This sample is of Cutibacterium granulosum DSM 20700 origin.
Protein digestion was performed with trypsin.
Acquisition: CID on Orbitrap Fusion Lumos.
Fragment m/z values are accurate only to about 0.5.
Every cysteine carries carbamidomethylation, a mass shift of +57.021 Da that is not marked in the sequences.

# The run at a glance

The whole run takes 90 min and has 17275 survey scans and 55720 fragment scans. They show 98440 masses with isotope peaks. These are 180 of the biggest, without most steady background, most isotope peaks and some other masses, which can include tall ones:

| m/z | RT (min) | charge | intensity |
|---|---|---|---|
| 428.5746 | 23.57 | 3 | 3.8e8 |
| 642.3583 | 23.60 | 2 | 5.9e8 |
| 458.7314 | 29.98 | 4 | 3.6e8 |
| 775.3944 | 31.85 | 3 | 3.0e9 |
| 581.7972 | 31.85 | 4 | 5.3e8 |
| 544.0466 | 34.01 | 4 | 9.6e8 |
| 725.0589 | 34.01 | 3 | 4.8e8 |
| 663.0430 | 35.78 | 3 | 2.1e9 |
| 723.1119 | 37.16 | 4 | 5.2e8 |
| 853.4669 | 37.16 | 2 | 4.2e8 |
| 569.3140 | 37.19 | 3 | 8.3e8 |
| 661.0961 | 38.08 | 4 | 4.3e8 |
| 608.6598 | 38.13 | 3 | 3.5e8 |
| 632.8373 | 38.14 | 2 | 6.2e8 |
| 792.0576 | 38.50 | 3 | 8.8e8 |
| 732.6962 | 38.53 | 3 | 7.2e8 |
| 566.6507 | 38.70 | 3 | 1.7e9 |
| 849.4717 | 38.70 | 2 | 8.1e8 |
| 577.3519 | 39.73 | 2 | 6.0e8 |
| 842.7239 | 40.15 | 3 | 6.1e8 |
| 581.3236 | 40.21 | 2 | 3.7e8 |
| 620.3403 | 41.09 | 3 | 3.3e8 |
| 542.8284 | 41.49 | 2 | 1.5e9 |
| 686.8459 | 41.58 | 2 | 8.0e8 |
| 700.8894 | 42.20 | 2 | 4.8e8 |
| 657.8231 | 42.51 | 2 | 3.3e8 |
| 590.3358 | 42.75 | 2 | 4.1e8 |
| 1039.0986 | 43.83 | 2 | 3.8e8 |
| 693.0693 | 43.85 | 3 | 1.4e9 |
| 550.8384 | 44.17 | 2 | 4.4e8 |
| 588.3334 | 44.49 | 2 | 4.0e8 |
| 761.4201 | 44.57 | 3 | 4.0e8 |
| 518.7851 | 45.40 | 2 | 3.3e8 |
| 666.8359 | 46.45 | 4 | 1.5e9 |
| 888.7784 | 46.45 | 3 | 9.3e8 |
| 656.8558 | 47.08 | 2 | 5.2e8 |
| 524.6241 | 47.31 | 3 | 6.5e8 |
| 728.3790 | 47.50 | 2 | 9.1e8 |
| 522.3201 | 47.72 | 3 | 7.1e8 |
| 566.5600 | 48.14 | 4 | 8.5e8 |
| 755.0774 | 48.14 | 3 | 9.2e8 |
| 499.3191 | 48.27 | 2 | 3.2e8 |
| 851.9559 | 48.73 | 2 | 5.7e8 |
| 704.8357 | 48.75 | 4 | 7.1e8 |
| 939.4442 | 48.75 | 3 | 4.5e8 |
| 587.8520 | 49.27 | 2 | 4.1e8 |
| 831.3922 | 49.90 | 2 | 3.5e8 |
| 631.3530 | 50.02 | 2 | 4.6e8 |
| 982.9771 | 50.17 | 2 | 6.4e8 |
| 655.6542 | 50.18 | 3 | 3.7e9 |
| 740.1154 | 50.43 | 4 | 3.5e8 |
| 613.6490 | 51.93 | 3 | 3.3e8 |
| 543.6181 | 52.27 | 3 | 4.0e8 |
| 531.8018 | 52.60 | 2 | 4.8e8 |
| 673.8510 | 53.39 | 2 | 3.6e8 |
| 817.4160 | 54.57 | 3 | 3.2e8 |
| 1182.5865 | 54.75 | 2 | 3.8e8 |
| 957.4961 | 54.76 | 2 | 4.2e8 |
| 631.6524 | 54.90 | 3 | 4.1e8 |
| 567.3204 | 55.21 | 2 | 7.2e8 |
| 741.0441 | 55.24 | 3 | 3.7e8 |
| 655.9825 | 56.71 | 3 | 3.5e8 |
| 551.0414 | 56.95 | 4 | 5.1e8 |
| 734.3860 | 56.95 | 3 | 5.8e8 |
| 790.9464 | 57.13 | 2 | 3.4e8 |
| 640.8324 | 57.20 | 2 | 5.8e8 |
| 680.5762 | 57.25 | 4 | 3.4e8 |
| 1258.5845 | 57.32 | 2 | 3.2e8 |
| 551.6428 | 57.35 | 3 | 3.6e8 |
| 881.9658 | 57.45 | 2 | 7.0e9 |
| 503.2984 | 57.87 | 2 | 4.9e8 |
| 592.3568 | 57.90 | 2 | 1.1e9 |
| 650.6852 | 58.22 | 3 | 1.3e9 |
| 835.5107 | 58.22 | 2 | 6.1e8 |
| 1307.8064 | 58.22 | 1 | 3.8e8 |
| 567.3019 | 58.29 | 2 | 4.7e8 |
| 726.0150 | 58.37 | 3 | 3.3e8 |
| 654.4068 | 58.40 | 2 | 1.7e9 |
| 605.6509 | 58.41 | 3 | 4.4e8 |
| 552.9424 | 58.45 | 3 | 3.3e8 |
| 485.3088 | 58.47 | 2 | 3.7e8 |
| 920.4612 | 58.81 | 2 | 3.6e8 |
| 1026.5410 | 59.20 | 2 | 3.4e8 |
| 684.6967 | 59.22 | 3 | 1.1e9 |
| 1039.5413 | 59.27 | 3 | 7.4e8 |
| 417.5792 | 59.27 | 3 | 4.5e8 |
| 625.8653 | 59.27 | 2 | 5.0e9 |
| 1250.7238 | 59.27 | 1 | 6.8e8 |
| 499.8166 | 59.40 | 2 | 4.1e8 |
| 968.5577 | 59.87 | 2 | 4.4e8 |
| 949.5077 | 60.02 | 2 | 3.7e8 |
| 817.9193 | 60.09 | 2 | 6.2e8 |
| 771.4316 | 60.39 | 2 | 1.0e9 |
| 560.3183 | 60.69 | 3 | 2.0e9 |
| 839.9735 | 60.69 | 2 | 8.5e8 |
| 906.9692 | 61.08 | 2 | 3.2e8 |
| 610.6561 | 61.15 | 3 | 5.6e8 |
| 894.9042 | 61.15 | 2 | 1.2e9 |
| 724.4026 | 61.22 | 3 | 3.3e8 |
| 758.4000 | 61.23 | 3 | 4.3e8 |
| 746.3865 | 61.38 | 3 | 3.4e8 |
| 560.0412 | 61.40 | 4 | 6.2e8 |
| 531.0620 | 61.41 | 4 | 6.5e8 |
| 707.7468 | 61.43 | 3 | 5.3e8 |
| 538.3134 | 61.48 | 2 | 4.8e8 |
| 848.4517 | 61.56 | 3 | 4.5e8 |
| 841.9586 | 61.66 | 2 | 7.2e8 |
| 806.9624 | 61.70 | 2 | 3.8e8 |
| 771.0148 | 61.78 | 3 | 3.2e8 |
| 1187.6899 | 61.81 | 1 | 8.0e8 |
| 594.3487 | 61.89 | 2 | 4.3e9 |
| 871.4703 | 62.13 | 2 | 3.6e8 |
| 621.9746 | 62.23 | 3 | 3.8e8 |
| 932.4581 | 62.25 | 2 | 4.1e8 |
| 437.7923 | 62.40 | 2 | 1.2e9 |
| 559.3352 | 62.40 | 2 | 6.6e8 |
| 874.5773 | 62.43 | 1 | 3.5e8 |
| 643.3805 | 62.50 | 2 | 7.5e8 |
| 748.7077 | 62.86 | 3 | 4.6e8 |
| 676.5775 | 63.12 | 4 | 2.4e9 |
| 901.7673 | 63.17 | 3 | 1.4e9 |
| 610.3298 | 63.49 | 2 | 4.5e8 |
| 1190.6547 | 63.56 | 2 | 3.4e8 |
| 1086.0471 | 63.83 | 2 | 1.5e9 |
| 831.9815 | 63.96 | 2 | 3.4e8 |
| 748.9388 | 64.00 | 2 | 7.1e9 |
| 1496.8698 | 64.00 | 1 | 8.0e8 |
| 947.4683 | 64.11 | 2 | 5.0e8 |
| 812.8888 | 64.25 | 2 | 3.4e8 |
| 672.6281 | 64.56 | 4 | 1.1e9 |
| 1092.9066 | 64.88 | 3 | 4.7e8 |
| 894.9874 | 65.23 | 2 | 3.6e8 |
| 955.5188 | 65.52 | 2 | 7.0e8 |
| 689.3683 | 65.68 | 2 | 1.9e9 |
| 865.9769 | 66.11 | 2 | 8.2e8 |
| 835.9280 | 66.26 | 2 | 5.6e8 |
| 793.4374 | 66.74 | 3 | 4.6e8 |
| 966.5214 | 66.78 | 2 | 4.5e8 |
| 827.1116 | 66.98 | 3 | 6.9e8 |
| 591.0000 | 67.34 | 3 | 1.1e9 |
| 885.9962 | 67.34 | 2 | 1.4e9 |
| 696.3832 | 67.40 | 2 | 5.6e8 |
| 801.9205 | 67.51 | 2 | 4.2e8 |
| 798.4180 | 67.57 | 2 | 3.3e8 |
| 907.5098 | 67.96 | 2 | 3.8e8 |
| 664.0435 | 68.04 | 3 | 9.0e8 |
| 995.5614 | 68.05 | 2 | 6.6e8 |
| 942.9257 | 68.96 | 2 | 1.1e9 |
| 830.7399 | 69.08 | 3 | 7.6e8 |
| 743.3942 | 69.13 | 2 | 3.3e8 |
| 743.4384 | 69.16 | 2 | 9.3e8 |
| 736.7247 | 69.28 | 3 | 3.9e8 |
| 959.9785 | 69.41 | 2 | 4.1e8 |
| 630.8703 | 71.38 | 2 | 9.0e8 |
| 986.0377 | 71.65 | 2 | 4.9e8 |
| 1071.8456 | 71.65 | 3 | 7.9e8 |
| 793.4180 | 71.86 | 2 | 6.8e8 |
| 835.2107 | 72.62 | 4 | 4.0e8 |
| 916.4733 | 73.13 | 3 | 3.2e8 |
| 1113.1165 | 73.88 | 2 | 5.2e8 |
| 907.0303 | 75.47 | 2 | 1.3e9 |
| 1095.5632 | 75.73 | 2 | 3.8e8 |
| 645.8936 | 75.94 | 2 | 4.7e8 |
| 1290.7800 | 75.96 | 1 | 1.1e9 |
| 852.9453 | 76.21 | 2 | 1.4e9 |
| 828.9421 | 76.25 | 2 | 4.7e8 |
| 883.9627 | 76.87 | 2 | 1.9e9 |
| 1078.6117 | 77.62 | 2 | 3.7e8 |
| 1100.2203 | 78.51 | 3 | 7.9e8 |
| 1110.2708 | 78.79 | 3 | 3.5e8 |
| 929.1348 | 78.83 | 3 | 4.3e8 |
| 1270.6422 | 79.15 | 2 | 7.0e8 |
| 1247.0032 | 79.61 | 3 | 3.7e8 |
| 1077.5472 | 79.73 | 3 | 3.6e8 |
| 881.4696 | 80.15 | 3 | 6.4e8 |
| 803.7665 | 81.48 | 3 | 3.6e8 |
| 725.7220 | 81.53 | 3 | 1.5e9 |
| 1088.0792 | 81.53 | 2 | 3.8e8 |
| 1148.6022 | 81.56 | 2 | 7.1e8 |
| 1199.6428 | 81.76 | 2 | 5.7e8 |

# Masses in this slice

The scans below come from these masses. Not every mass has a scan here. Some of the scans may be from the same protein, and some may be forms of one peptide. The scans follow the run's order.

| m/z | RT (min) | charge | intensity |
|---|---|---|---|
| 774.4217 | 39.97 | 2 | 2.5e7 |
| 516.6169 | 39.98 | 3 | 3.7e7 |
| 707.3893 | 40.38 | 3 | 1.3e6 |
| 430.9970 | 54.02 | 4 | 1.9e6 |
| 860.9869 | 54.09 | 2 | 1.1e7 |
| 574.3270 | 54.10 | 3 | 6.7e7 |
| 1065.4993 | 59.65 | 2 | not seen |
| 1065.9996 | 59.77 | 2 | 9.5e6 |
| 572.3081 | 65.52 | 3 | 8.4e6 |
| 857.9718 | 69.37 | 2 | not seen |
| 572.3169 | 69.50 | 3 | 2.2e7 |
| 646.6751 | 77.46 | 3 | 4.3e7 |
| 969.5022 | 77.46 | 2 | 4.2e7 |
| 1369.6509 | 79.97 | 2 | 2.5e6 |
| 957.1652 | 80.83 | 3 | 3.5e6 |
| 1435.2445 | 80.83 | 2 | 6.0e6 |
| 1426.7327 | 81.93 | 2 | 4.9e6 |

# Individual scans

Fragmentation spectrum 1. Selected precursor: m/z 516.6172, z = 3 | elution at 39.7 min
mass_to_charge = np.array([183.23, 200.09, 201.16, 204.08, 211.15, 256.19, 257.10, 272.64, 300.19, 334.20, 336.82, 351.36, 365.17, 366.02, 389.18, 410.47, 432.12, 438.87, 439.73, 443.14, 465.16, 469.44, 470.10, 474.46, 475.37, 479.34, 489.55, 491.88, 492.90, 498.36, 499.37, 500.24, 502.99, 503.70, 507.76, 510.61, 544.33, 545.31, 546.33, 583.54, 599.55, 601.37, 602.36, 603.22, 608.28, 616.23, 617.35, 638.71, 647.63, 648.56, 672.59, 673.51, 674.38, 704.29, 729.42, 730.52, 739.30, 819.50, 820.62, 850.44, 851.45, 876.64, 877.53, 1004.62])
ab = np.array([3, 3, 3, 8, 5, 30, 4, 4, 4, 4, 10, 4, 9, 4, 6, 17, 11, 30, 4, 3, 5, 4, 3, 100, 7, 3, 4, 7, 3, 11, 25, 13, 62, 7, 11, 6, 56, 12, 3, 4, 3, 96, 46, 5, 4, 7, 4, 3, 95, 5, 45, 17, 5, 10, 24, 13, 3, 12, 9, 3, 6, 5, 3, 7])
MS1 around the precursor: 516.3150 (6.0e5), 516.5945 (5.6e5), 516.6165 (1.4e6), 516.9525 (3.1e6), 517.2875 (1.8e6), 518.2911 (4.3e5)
Call: RPAGSFIFAGPSGVGK
Match probability: 0.99
Not ruled out: none
Source protein: NDP-hexose 4-ketoreductase (H641_05250, U1FCJ5)
Ions assigned:
mz,ion
204.08,y2+
272.64,y6++
336.82,y8++
365.17,b7++ or b4-NH3+
410.47,y9++
438.87,b8++
474.46,b9++
502.99,b10++
544.33,y6+
545.31,y6+ iso1
601.37,y7+
602.36,y7+ iso1
647.63,y14++
672.59,y8+ or b14++
729.42,b7+
730.52,b7+ iso1
819.50,y9+
876.64,b8+
877.53,b8+ iso1
1004.62,b10+

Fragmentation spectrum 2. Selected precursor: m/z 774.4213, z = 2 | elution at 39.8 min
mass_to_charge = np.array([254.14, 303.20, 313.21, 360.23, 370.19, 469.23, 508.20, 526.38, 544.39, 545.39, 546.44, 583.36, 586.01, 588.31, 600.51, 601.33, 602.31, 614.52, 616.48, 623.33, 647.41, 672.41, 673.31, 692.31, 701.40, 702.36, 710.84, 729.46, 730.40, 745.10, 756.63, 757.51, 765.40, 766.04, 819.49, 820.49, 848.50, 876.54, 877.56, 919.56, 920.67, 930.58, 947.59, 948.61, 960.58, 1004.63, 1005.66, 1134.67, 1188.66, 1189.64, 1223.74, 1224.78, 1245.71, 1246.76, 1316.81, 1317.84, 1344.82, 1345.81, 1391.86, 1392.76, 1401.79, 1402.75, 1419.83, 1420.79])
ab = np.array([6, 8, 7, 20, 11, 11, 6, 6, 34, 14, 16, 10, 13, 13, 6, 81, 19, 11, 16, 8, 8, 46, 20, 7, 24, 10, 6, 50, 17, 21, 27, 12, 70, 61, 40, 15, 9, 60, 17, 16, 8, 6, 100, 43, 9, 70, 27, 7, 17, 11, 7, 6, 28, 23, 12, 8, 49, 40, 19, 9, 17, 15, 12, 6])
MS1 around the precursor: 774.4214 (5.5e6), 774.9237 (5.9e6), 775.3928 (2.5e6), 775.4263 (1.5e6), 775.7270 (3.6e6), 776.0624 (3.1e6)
Same neutral mass as scan 1, in a different charge state and at about the same time. The peaks in common include that scan's b7+, b8+, b10+, y6+, y7+ and y9+.
Call: RPAGSFIFAGPSGVGK
Match probability: 0.99
Not ruled out: none
Source protein: NDP-hexose 4-ketoreductase (H641_05250, U1FCJ5)
Ions assigned:
mz,ion
254.14,b2+
303.20,y3+
360.23,y4+
469.23,b5+
526.38,y6-H2O+
544.39,y6+
545.39,y6+ iso1
583.36,y7-H2O+
588.31,a6+
601.33,y7+
602.31,y7+ iso1
616.48,b6+
672.41,y8+
673.31,y8+ iso1
701.40,a7+ or b15++
729.46,b7+
730.40,b7+ iso1
765.40,p-H2O++
819.49,y9+
820.49,y9+ iso1
848.50,a8+
876.54,b8+
877.56,b8+ iso1
919.56,a9+
930.58,b9-NH3+
947.59,b9+
948.61,b9+ iso1
1004.63,b10+
1005.66,b10+ iso1
1188.66,b12+
1189.64,b12+ iso1
1223.74,y13+
1224.78,y13+ iso1
1245.71,b13+
1246.76,b13+ iso1
1316.81,a14+
1344.82,b14+
1345.81,b14+ iso1
1391.86,y15+
1392.76,y15+ iso1
1401.79,b15+
1402.75,b15+ iso1

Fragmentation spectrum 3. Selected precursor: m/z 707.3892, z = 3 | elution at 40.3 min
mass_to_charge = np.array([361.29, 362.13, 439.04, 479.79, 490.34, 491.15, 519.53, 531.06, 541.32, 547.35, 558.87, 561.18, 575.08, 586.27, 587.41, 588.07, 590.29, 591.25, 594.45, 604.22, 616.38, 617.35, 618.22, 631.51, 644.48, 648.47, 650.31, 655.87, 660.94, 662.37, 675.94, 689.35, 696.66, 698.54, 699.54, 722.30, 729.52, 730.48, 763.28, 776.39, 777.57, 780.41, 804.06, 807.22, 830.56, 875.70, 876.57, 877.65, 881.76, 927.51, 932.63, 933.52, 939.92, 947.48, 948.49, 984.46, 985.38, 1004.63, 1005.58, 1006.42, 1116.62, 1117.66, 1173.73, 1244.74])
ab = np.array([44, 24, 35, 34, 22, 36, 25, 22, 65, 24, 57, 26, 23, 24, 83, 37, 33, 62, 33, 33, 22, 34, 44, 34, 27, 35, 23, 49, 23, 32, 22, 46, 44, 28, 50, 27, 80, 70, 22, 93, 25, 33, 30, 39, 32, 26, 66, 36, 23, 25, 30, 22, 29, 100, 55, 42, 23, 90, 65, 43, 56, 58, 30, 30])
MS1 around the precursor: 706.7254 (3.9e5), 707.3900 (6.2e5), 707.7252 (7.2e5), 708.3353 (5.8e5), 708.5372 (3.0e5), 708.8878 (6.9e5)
Compared with scan 1, the neutral mass is about 572.32 Da heavier. The peaks in common include that scan's b7+, b8+, b8++ and b10+. Moved by the same mass, divided by the ion's charge: that scan's y2+ to 776.39 (y7+ here), y6+ to 1116.62 (y11+ here), y6++ to 558.87 (y11++ here), y7+ to 1173.73 (y12+ here), y9++ to 696.66 (y14++ here).
Call: RPAGSFIFAGPSGVGKTELTK
Match probability: 0.99
Not ruled out: none
Source protein: NDP-hexose 4-ketoreductase (H641_05250, U1FCJ5)
Ions assigned:
mz,ion
361.29,y3+
439.04,b8++
490.34,y4+
558.87,y11++
586.27,b12-NH3++ or b12-H2O++
587.41,y12++
591.25,y5+
616.38,b6+
696.66,y14++
729.52,b7+
776.39,y7+
777.57,y7+ iso1
875.70,y8+
876.57,b8+
877.65,b8+ iso1
932.63,y9+
933.52,y9+ iso1
947.48,b9+
948.49,b9+ iso1
1004.63,b10+
1005.58,b10+ iso1
1116.62,y11+
1173.73,y12+
1244.74,y13+

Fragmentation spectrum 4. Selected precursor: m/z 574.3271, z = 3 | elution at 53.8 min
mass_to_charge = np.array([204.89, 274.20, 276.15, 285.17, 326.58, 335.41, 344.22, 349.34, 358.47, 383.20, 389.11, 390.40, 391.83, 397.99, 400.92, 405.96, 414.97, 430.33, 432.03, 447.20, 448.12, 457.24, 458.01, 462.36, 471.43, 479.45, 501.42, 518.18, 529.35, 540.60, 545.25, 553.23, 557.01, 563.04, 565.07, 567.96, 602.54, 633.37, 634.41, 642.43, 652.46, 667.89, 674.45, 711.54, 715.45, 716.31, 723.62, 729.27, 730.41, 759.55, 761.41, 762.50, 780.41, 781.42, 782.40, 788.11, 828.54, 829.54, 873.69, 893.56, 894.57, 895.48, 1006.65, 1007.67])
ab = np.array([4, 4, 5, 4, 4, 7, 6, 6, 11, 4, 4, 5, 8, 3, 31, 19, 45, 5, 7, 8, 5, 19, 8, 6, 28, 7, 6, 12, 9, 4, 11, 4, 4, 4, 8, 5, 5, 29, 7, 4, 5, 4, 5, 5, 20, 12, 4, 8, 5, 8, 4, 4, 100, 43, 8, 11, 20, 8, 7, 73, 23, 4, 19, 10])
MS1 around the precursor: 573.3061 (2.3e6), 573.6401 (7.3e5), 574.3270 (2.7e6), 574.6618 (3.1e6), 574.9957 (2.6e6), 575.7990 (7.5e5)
Call: RKPFSVILFDEIEK
Match probability: 0.99
Not ruled out: none
Source protein: NDP-hexose 4-ketoreductase (H641_05250, U1FCJ5)
Ions assigned:
mz,ion
276.15,y2+
285.17,b2+
358.47,b6++
405.96,b7-H2O++
414.97,b7++
447.20,y7++
471.43,b8++
518.18,y4+
529.35,b4+
602.54,b10++
633.37,y5+
634.41,y5+ iso1
715.45,b6+
723.62,b12++
780.41,y6+
781.42,y6+ iso1
788.11,b13++
828.54,b7+
829.54,b7+ iso1
893.56,y7+
894.57,y7+ iso1
1006.65,y8+
1007.67,y8+ iso1

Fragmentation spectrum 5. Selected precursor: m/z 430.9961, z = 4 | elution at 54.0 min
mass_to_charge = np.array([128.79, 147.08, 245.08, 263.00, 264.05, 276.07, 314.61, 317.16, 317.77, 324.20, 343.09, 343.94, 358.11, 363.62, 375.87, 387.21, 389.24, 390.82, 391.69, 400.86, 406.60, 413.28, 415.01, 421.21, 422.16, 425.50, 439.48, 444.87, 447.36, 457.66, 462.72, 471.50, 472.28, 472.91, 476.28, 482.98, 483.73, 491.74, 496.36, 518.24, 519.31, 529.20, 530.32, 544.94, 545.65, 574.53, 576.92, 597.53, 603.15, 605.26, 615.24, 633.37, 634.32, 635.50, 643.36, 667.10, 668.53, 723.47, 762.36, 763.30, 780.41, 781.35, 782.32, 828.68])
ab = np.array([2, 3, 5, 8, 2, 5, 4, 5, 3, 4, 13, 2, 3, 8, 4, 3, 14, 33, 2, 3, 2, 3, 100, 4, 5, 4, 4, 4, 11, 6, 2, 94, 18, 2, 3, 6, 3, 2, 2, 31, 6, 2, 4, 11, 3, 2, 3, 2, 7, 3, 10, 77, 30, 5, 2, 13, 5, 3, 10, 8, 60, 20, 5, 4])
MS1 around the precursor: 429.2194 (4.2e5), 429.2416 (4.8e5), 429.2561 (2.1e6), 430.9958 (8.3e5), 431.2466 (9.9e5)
The same neutral mass as scan 4, in a different charge state and at about the same time. Shared peaks include scan 4's b7++, b8++, b12++, y2+, y4+, y5+, y6+ and y7++.
Call: RKPFSVILFDEIEK
Match probability: 0.99
Not ruled out: none
Source protein: NDP-hexose 4-ketoreductase (H641_05250, U1FCJ5)
Ions assigned:
mz,ion
147.08,y1+
276.07,y2+
317.16,y5++
363.62,b9+++
389.24,y3+
390.82,y6++
415.01,b7++
447.36,y7++
471.50,b8++
518.24,y4+
519.31,y4+ iso1
544.94,b9++
615.24,y5-H2O+
633.37,y5+
634.32,y5+ iso1
667.10,b11++
723.47,b12++
762.36,y6-H2O+
780.41,y6+
781.35,y6+ iso1

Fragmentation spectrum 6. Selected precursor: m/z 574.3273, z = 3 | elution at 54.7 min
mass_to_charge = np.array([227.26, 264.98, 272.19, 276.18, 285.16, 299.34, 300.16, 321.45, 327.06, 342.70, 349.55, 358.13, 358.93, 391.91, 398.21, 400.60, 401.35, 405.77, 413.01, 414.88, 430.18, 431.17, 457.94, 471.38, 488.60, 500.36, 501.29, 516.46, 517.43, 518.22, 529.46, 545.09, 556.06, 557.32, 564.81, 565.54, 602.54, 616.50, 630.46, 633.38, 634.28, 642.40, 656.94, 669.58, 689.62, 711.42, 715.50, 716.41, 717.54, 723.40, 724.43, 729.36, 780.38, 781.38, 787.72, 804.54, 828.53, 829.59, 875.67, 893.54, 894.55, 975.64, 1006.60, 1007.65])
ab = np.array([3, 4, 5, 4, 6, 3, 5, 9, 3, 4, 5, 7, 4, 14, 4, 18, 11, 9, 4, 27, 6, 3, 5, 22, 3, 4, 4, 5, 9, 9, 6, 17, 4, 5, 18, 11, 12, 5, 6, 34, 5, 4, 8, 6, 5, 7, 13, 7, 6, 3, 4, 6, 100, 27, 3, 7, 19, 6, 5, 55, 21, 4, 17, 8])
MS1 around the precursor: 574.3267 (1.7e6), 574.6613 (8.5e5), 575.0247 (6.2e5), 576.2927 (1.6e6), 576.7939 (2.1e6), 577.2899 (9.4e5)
Same precursor as scan 4. Shared peaks include scan 4's b8++, b10++, y2+, y4+, y5+, y6+, y7+ and y8+.
Call: RKPFSVILFDEIEK
Match probability: 0.99
Not ruled out: none
Source protein: NDP-hexose 4-ketoreductase (H641_05250, U1FCJ5)
Ions assigned:
mz,ion
276.18,y2+
285.16,b2+
405.77,b7-H2O++
414.88,b7++
471.38,b8++
500.36,y4-H2O+
518.22,y4+
529.46,b4+
545.09,b9++
602.54,b10++
616.50,b5+
633.38,y5+
634.28,y5+ iso1
715.50,b6+
716.41,b6+ iso1
780.38,y6+
781.38,y6+ iso1
828.53,b7+
829.59,b7+ iso1
893.54,y7+
894.55,y7+ iso1
1006.60,y8+
1007.65,y8+ iso1

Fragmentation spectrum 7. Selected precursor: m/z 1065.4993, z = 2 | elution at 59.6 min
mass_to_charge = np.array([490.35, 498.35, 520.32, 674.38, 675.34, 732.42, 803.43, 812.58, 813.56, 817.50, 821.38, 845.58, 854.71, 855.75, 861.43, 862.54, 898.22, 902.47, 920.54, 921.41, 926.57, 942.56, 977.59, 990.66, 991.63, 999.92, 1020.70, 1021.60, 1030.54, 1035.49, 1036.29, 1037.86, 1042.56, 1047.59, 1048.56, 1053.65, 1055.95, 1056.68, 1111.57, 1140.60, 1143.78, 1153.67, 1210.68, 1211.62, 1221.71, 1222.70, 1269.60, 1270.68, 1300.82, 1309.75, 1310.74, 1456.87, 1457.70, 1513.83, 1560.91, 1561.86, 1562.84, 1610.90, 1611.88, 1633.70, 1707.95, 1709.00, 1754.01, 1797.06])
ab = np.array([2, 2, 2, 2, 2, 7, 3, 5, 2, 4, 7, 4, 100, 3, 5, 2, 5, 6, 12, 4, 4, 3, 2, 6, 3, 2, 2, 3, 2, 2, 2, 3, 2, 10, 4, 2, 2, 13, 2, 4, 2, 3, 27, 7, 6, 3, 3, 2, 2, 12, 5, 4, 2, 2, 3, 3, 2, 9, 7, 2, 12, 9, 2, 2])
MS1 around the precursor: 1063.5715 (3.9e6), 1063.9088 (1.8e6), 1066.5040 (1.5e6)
Call: MFGSPPGFVGYEEGGQLTEK
Match probability: 0.99
Not ruled out: none
Source protein: NDP-hexose 4-ketoreductase (H641_05250, U1FCJ5)
Ions assigned:
mz,ion
490.35,y4+
520.32,b5+
674.38,b7+
732.42,y7+
803.43,b8-H2O+
821.38,b8+
854.71,y16++
861.43,y8+
862.54,y8+ iso1
898.22,y17++
902.47,b9-H2O+
920.54,b9+
921.41,b9+ iso1
926.57,y18++
977.59,b10+
990.66,y9+
991.63,y9+ iso1
1056.68,p-H2O++
1140.60,b11+
1153.67,y10+
1210.68,y11+
1211.62,y11+ iso1
1269.60,b12+
1270.68,b12+ iso1
1309.75,y12+
1310.74,y12+ iso1
1456.87,y13+
1457.70,y13+ iso1
1513.83,y14+
1610.90,y15+
1611.88,y15+ iso1
1707.95,y16+
1709.00,y16+ iso1
1754.01,b17+

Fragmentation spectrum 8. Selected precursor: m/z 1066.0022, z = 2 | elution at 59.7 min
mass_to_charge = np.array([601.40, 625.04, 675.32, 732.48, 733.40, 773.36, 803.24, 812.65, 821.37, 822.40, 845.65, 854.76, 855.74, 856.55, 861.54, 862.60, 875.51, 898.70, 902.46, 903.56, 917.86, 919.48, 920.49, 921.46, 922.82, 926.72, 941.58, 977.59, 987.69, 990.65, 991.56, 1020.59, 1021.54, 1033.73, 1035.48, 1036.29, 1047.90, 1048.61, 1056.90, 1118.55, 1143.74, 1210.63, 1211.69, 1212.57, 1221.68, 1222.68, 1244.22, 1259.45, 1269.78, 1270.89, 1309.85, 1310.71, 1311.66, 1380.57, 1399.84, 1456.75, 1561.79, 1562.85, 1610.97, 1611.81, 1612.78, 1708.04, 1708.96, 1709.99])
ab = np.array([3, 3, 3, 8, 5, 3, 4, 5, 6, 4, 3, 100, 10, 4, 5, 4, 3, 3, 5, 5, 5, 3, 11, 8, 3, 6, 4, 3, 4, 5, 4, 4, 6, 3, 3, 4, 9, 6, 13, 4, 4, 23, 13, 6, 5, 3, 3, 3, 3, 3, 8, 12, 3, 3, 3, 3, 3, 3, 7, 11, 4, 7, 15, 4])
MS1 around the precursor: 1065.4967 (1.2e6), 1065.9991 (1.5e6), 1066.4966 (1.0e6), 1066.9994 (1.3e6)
Call: MFGSPPGFVGYEEGGQLTEK via the M+1 peak
Match probability: 0.99
Not ruled out: none
Source protein: NDP-hexose 4-ketoreductase (H641_05250, U1FCJ5)
Ions assigned:
mz,ion
601.40,y5-NH3+
675.32,y6+
732.48,y7+
821.37,b8+
822.40,b8+ iso1
854.76,y16++
861.54,y8+
902.46,b9-H2O+
920.49,b9+
921.46,b9+ iso1
926.72,y18++
977.59,b10+
990.65,y9+
991.56,y9+ iso1
1056.90,p-H2O++
1210.63,y11+
1211.69,y11+ iso1
1269.78,b12+
1309.85,y12+
1380.57,b13-H2O+
1456.75,y13+
1610.97,y15+
1708.04,y16+

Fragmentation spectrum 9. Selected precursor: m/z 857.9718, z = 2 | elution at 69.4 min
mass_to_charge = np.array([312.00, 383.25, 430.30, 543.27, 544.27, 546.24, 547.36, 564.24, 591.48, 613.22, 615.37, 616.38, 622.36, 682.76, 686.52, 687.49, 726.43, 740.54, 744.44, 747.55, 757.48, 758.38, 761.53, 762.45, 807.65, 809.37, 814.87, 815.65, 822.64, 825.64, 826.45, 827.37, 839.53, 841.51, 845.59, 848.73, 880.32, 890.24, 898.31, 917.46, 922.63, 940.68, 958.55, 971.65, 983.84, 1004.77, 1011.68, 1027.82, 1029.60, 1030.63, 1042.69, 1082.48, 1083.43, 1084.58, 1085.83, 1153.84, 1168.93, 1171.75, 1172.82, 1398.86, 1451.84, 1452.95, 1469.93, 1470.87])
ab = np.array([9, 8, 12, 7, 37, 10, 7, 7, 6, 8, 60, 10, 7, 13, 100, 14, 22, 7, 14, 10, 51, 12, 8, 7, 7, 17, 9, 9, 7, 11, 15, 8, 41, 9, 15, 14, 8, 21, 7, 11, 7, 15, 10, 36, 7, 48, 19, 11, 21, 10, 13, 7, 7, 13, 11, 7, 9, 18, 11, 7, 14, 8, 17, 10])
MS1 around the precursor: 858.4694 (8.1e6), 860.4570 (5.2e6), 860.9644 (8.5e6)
Call: ITITDEAITAAANLAAR
Match probability: 0.99
Not ruled out: none
Source protein: NDP-hexose 4-ketoreductase (H641_05250, U1FCJ5)
Ions assigned:
mz,ion
430.30,y4+
544.27,b5+ or y5+
615.37,y6+
616.38,y6+ iso1
686.52,y7+
687.49,y7+ iso1
726.43,b7-H2O+
740.54,y8-NH3+
744.44,b7+
757.48,y8+
758.38,y8+ iso1
839.53,b8-H2O+
841.51,y9-NH3+
958.55,b9+
971.65,y10+
1011.68,b10-H2O+
1029.60,b10+
1030.63,b10+ iso1
1042.69,y11+
1171.75,y12+
1172.82,y12+ iso1
1398.86,b14+
1451.84,b15-H2O+
1452.95,b15-H2O+ iso1
1469.93,b15+
1470.87,b15+ iso1

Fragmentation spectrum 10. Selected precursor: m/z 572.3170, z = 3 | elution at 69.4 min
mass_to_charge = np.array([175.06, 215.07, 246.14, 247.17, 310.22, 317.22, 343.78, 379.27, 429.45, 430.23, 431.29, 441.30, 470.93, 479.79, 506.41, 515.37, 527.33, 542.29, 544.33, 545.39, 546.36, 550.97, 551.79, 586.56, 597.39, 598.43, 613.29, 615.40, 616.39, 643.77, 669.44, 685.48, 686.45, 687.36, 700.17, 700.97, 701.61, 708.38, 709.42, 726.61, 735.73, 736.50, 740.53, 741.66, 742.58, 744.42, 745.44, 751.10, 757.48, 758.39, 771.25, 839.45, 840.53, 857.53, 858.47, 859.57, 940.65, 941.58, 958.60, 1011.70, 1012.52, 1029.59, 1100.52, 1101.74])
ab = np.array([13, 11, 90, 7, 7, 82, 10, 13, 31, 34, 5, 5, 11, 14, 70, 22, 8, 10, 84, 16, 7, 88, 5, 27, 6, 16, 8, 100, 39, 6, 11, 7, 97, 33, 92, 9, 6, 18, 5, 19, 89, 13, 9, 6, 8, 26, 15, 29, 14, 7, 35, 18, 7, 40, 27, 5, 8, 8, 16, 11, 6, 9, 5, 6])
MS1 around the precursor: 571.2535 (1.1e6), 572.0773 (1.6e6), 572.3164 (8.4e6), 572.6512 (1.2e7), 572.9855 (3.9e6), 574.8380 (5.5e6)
The same neutral mass as scan 9, in a different charge state and at about the same time. The peaks in common include that scan's b7+, b9+, b10+, y4+, y6+, y7+ and y8+.
Call: ITITDEAITAAANLAAR
Match probability: 0.99
Not ruled out: none
Source protein: NDP-hexose 4-ketoreductase (H641_05250, U1FCJ5)
Ions assigned:
mz,ion
175.06,y1+
246.14,y2+
310.22,b3-H2O+
317.22,y3+
343.78,y7++
379.27,y8++
429.45,b8++ or b4+
430.23,y4+
431.29,y4+ iso1
470.93,b9-H2O++
479.79,b9++
506.41,b10-H2O++
515.37,b10++
544.33,y5+ or b5+
550.97,b11++
586.56,y12++ or b12++
597.39,y6-H2O+
598.43,y6-NH3+
615.40,y6+
616.39,y6+ iso1
669.44,y7-NH3+
685.48,y14-H2O++
686.45,y7+
687.36,y7+ iso1
700.17,b14++
726.61,b15-H2O++
735.73,b15++
744.42,b7+
745.44,b7+ iso1
751.10,y15++
757.48,y8+
758.39,y8+ iso1
771.25,b16++
839.45,b8-H2O+
857.53,b8+
958.60,b9+
1029.59,b10+
1100.52,b11+

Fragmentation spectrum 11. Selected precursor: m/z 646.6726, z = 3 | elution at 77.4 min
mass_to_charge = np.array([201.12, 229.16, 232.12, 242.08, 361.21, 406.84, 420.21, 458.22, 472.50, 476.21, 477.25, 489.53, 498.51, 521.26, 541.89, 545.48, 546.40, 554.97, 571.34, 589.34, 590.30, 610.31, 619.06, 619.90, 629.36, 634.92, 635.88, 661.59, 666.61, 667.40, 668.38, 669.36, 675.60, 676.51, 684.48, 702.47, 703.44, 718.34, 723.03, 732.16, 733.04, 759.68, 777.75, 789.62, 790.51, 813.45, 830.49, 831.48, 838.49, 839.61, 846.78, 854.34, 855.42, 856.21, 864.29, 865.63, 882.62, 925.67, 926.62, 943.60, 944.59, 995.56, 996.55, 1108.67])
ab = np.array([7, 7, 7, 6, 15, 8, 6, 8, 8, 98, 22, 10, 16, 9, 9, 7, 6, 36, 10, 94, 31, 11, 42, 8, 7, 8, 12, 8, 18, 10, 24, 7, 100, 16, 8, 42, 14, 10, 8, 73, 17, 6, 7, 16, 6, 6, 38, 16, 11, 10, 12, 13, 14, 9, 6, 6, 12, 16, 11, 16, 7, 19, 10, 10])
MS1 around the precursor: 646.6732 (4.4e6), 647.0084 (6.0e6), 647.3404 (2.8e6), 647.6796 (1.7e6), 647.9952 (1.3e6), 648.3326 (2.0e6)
Call: AHPDIFNSLLQILDEGR
Match probability: 0.99
Not ruled out: none
Source protein: NDP-hexose 4-ketoreductase (H641_05250, U1FCJ5)
Ions assigned:
mz,ion
232.12,y2+
361.21,y3+
458.22,y4-H2O+
472.50,y8++
476.21,y4+
477.25,y4+ iso1
489.53,b9-H2O++
498.51,b9++
554.97,b10++
571.34,y5-H2O+
589.34,y5+
590.30,y5+ iso1
619.06,b11++
629.36,y11++
666.61,b12-H2O++
675.60,b12++
684.48,y6-H2O+
702.47,y6+
703.44,y6+ iso1
723.03,b13-H2O++
732.16,b13++
759.68,y13++
789.62,b14++
813.45,y7-NH3+
830.49,y7+
831.48,y7+ iso1
854.34,b15++
865.63,y15++
882.62,b16++
943.60,y8+
944.59,y8+ iso1
995.56,b9+
996.55,b9+ iso1
1108.67,b10+

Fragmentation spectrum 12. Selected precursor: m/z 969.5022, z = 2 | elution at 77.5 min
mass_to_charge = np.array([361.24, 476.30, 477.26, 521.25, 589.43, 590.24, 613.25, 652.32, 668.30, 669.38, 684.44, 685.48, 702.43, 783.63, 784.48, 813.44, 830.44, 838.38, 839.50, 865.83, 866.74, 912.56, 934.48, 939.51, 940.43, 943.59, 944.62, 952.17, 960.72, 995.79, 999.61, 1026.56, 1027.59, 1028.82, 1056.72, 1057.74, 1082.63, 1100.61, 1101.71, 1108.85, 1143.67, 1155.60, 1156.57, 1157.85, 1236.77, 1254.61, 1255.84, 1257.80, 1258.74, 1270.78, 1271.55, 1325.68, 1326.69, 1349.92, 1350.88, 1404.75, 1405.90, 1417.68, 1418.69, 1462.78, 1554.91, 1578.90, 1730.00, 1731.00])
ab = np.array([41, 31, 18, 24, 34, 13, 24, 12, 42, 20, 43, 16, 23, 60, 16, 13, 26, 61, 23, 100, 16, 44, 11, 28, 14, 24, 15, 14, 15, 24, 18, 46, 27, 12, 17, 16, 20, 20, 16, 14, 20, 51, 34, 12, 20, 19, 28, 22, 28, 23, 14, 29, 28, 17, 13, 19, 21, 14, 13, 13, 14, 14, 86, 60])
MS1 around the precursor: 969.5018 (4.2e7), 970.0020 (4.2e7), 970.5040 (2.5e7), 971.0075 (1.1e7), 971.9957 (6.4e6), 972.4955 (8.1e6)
Same neutral mass as scan 11, at another charge and at about the same time. Recurring here: that scan's y3+, y4+, y5+, y6+, y7+, y8+ and y15++.
Call: AHPDIFNSLLQILDEGR
Match probability: 0.90
Not ruled out: none
Source protein: NDP-hexose 4-ketoreductase (H641_05250, U1FCJ5)
Ions assigned:
mz,ion
361.24,y3+
476.30,y4+
589.43,y5+
590.24,y5+ iso1
684.44,y6-H2O+
702.43,y6+
813.44,y7-NH3+
830.44,y7+
865.83,y15++
943.59,y8+
944.62,y8+ iso1
960.72,p-H2O++
1056.72,y9+
1143.67,y10+
1236.77,b11+
1257.80,y11+
1349.92,b12+
1350.88,b12+ iso1
1404.75,y12+
1462.78,b13+
1730.00,y15+
1731.00,y15+ iso1

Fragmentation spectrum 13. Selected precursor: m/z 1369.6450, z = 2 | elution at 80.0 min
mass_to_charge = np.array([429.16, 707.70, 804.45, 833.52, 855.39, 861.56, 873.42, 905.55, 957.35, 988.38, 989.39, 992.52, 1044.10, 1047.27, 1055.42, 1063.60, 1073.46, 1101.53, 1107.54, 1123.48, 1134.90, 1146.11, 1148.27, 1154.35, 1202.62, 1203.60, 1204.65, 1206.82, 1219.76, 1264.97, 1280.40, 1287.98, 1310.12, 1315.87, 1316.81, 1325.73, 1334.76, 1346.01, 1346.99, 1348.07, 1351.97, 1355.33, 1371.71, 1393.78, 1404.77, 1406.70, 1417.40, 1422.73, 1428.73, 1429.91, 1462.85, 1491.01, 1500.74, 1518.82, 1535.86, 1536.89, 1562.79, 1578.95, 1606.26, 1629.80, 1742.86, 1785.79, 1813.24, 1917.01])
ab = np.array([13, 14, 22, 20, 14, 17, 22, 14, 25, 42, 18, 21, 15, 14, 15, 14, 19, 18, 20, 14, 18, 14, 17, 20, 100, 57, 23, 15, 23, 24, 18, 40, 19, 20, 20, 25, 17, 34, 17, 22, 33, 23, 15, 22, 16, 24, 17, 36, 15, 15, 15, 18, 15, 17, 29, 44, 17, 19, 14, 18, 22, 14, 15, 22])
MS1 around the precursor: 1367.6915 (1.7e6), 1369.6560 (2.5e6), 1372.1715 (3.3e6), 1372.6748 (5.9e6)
Call: ALTEFLFGDEDALITLDMSEYSEK via the M+1 peak
Match probability: 0.90
Not ruled out: none
Source protein: NDP-hexose 4-ketoreductase (H641_05250, U1FCJ5)
Ions assigned:
mz,ion
804.45,b7-H2O+
855.39,y7-H2O+
861.56,b8-H2O+
873.42,y7+
988.38,y8+
989.39,y8+ iso1
1101.53,y9+
1123.48,b10+
1202.62,y10+
1203.60,y10+ iso1
1315.87,y11+
1316.81,y11+ iso1
1404.77,b13-H2O+
1422.73,b13+
1428.73,y12+
1429.91,y12+ iso1
1535.86,b14+

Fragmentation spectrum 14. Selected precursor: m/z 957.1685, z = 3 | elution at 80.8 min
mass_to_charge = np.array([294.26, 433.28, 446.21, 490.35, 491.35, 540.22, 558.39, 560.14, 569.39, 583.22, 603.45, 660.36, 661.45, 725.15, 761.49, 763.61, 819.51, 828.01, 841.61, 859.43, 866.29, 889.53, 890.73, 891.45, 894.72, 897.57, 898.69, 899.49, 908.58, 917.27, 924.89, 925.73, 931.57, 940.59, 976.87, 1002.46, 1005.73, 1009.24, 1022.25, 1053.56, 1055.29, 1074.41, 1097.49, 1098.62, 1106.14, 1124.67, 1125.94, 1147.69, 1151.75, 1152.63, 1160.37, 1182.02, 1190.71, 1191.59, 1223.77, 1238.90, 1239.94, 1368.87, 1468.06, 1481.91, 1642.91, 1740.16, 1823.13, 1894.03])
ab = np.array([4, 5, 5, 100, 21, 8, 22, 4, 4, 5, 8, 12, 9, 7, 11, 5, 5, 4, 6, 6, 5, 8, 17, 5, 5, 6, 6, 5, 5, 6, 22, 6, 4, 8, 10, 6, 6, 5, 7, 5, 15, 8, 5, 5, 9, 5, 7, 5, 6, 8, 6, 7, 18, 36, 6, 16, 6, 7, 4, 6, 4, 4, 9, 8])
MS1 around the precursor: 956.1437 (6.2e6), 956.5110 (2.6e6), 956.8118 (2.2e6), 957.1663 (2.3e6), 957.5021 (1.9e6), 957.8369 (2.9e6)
Call: QGDSAVPAVVGEEEIAEVLSGATGIPVFK
Match probability: 0.90
Not ruled out: none
Source protein: NDP-hexose 4-ketoreductase (H641_05250, U1FCJ5)
Ions assigned:
mz,ion
294.26,y2+
490.35,y4+
491.35,y4+ iso1
540.22,b6-H2O+
558.39,b6+
603.45,y5+
660.36,y6+
761.49,y7+
841.61,b17++
889.53,y9+
890.73,b18++
976.87,y10+
1055.29,b22++
1147.69,y23-H2O++
1190.71,b25++
1238.90,b26++
1368.87,b14+
1481.91,b15+
1894.03,b19+

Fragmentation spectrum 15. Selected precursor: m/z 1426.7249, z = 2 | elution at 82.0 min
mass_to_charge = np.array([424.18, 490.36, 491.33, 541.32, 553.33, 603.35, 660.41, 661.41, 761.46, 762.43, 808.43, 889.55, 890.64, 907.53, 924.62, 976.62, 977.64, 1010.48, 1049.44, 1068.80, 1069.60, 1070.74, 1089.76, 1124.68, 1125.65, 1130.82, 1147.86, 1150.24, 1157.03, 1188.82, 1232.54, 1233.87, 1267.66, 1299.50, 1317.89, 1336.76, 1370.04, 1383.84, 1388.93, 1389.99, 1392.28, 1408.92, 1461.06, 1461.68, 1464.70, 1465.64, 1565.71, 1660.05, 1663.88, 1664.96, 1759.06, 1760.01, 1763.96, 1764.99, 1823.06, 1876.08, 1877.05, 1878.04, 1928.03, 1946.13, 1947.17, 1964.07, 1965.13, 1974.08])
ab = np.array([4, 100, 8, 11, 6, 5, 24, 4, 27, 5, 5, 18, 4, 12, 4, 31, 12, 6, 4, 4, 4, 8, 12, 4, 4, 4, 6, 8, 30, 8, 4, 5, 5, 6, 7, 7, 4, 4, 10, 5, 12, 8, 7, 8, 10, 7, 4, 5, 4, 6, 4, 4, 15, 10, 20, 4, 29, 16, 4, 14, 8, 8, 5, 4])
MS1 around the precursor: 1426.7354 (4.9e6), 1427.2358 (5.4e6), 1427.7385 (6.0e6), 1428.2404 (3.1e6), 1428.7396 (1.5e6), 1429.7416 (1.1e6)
Against scan 14, the neutral mass is about 17.05 Da lighter. Shared peaks include that scan's y4+, y5+, y6+, y7+ and y10+. Shifted by that mass: scan 14's b6+ to 541.32, b15+ to 1464.70, b19+ to 1877.05.
Call: [-17.0265]-QGDSAVPAVVGEEEIAEVLSGATGIPVFK
Match probability: 0.90
Not ruled out: none
Source protein: NDP-hexose 4-ketoreductase (H641_05250, U1FCJ5)
Ions assigned:
mz,ion
424.18,b5-H2O+
490.36,y4+
491.33,y4+ iso1
541.32,b6+
603.35,y5+
660.41,y6+
661.41,y6+ iso1
761.46,y7+
762.43,y7+ iso1
808.43,b9+
889.55,b10-H2O+ or y9+
907.53,b10+
976.62,y10+
977.64,y10+ iso1
1089.76,y11+
1147.86,y23-H2O++
1157.03,y23++
1188.82,y12+
1317.89,y13+
1388.93,y14+
1389.99,y14+ iso1
1464.70,b15+
1465.64,b15+ iso1
1664.96,b17+
1763.96,b18+
1764.99,b18+ iso1
1877.05,b19+
1878.04,b19+ iso1
1928.03,y19-H2O+
1946.13,y19+
1947.17,y19+ iso1
1964.07,b20+
1965.13,b20+ iso1

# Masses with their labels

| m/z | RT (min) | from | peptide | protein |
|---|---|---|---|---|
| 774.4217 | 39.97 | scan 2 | RPAGSFIFAGPSGVGK | NDP-hexose 4-ketoreductase (U1FCJ5) |
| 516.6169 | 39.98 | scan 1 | RPAGSFIFAGPSGVGK | NDP-hexose 4-ketoreductase (U1FCJ5) |
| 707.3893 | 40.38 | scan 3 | RPAGSFIFAGPSGVGKTELTK | NDP-hexose 4-ketoreductase (U1FCJ5) |
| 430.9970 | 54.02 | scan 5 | RKPFSVILFDEIEK | NDP-hexose 4-ketoreductase (U1FCJ5) |
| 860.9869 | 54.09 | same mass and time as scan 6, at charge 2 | RKPFSVILFDEIEK | NDP-hexose 4-ketoreductase (U1FCJ5) |
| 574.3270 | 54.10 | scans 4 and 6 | RKPFSVILFDEIEK | NDP-hexose 4-ketoreductase (U1FCJ5) |
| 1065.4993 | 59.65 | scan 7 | MFGSPPGFVGYEEGGQLTEK | NDP-hexose 4-ketoreductase (U1FCJ5) |
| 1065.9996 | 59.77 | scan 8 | MFGSPPGFVGYEEGGQLTEK via the M+1 peak | NDP-hexose 4-ketoreductase (U1FCJ5) |
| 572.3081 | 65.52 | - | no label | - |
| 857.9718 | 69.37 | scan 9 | ITITDEAITAAANLAAR | NDP-hexose 4-ketoreductase (U1FCJ5) |
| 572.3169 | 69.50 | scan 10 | ITITDEAITAAANLAAR | NDP-hexose 4-ketoreductase (U1FCJ5) |
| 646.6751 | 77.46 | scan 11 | AHPDIFNSLLQILDEGR | NDP-hexose 4-ketoreductase (U1FCJ5) |
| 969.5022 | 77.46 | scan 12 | AHPDIFNSLLQILDEGR | NDP-hexose 4-ketoreductase (U1FCJ5) |
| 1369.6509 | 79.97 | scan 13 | ALTEFLFGDEDALITLDMSEYSEK via the M+1 peak | NDP-hexose 4-ketoreductase (U1FCJ5) |
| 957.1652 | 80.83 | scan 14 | QGDSAVPAVVGEEEIAEVLSGATGIPVFK | NDP-hexose 4-ketoreductase (U1FCJ5) |
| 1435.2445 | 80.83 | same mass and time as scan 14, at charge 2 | QGDSAVPAVVGEEEIAEVLSGATGIPVFK | NDP-hexose 4-ketoreductase (U1FCJ5) |
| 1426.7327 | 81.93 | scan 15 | [-17.0265]-QGDSAVPAVVGEEEIAEVLSGATGIPVFK | NDP-hexose 4-ketoreductase (U1FCJ5) |

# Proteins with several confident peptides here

- Scans 1, 2, 3, 4, 5, 6, 7, 8, 9, 10, 11, 12, 13, 14 and 15: 8 peptides of NDP-hexose 4-ketoreductase (H641_05250, U1FCJ5). These scans cover residues 369-385, 467-495, 541-585, 591-610 and 613-643 of its 842 residues.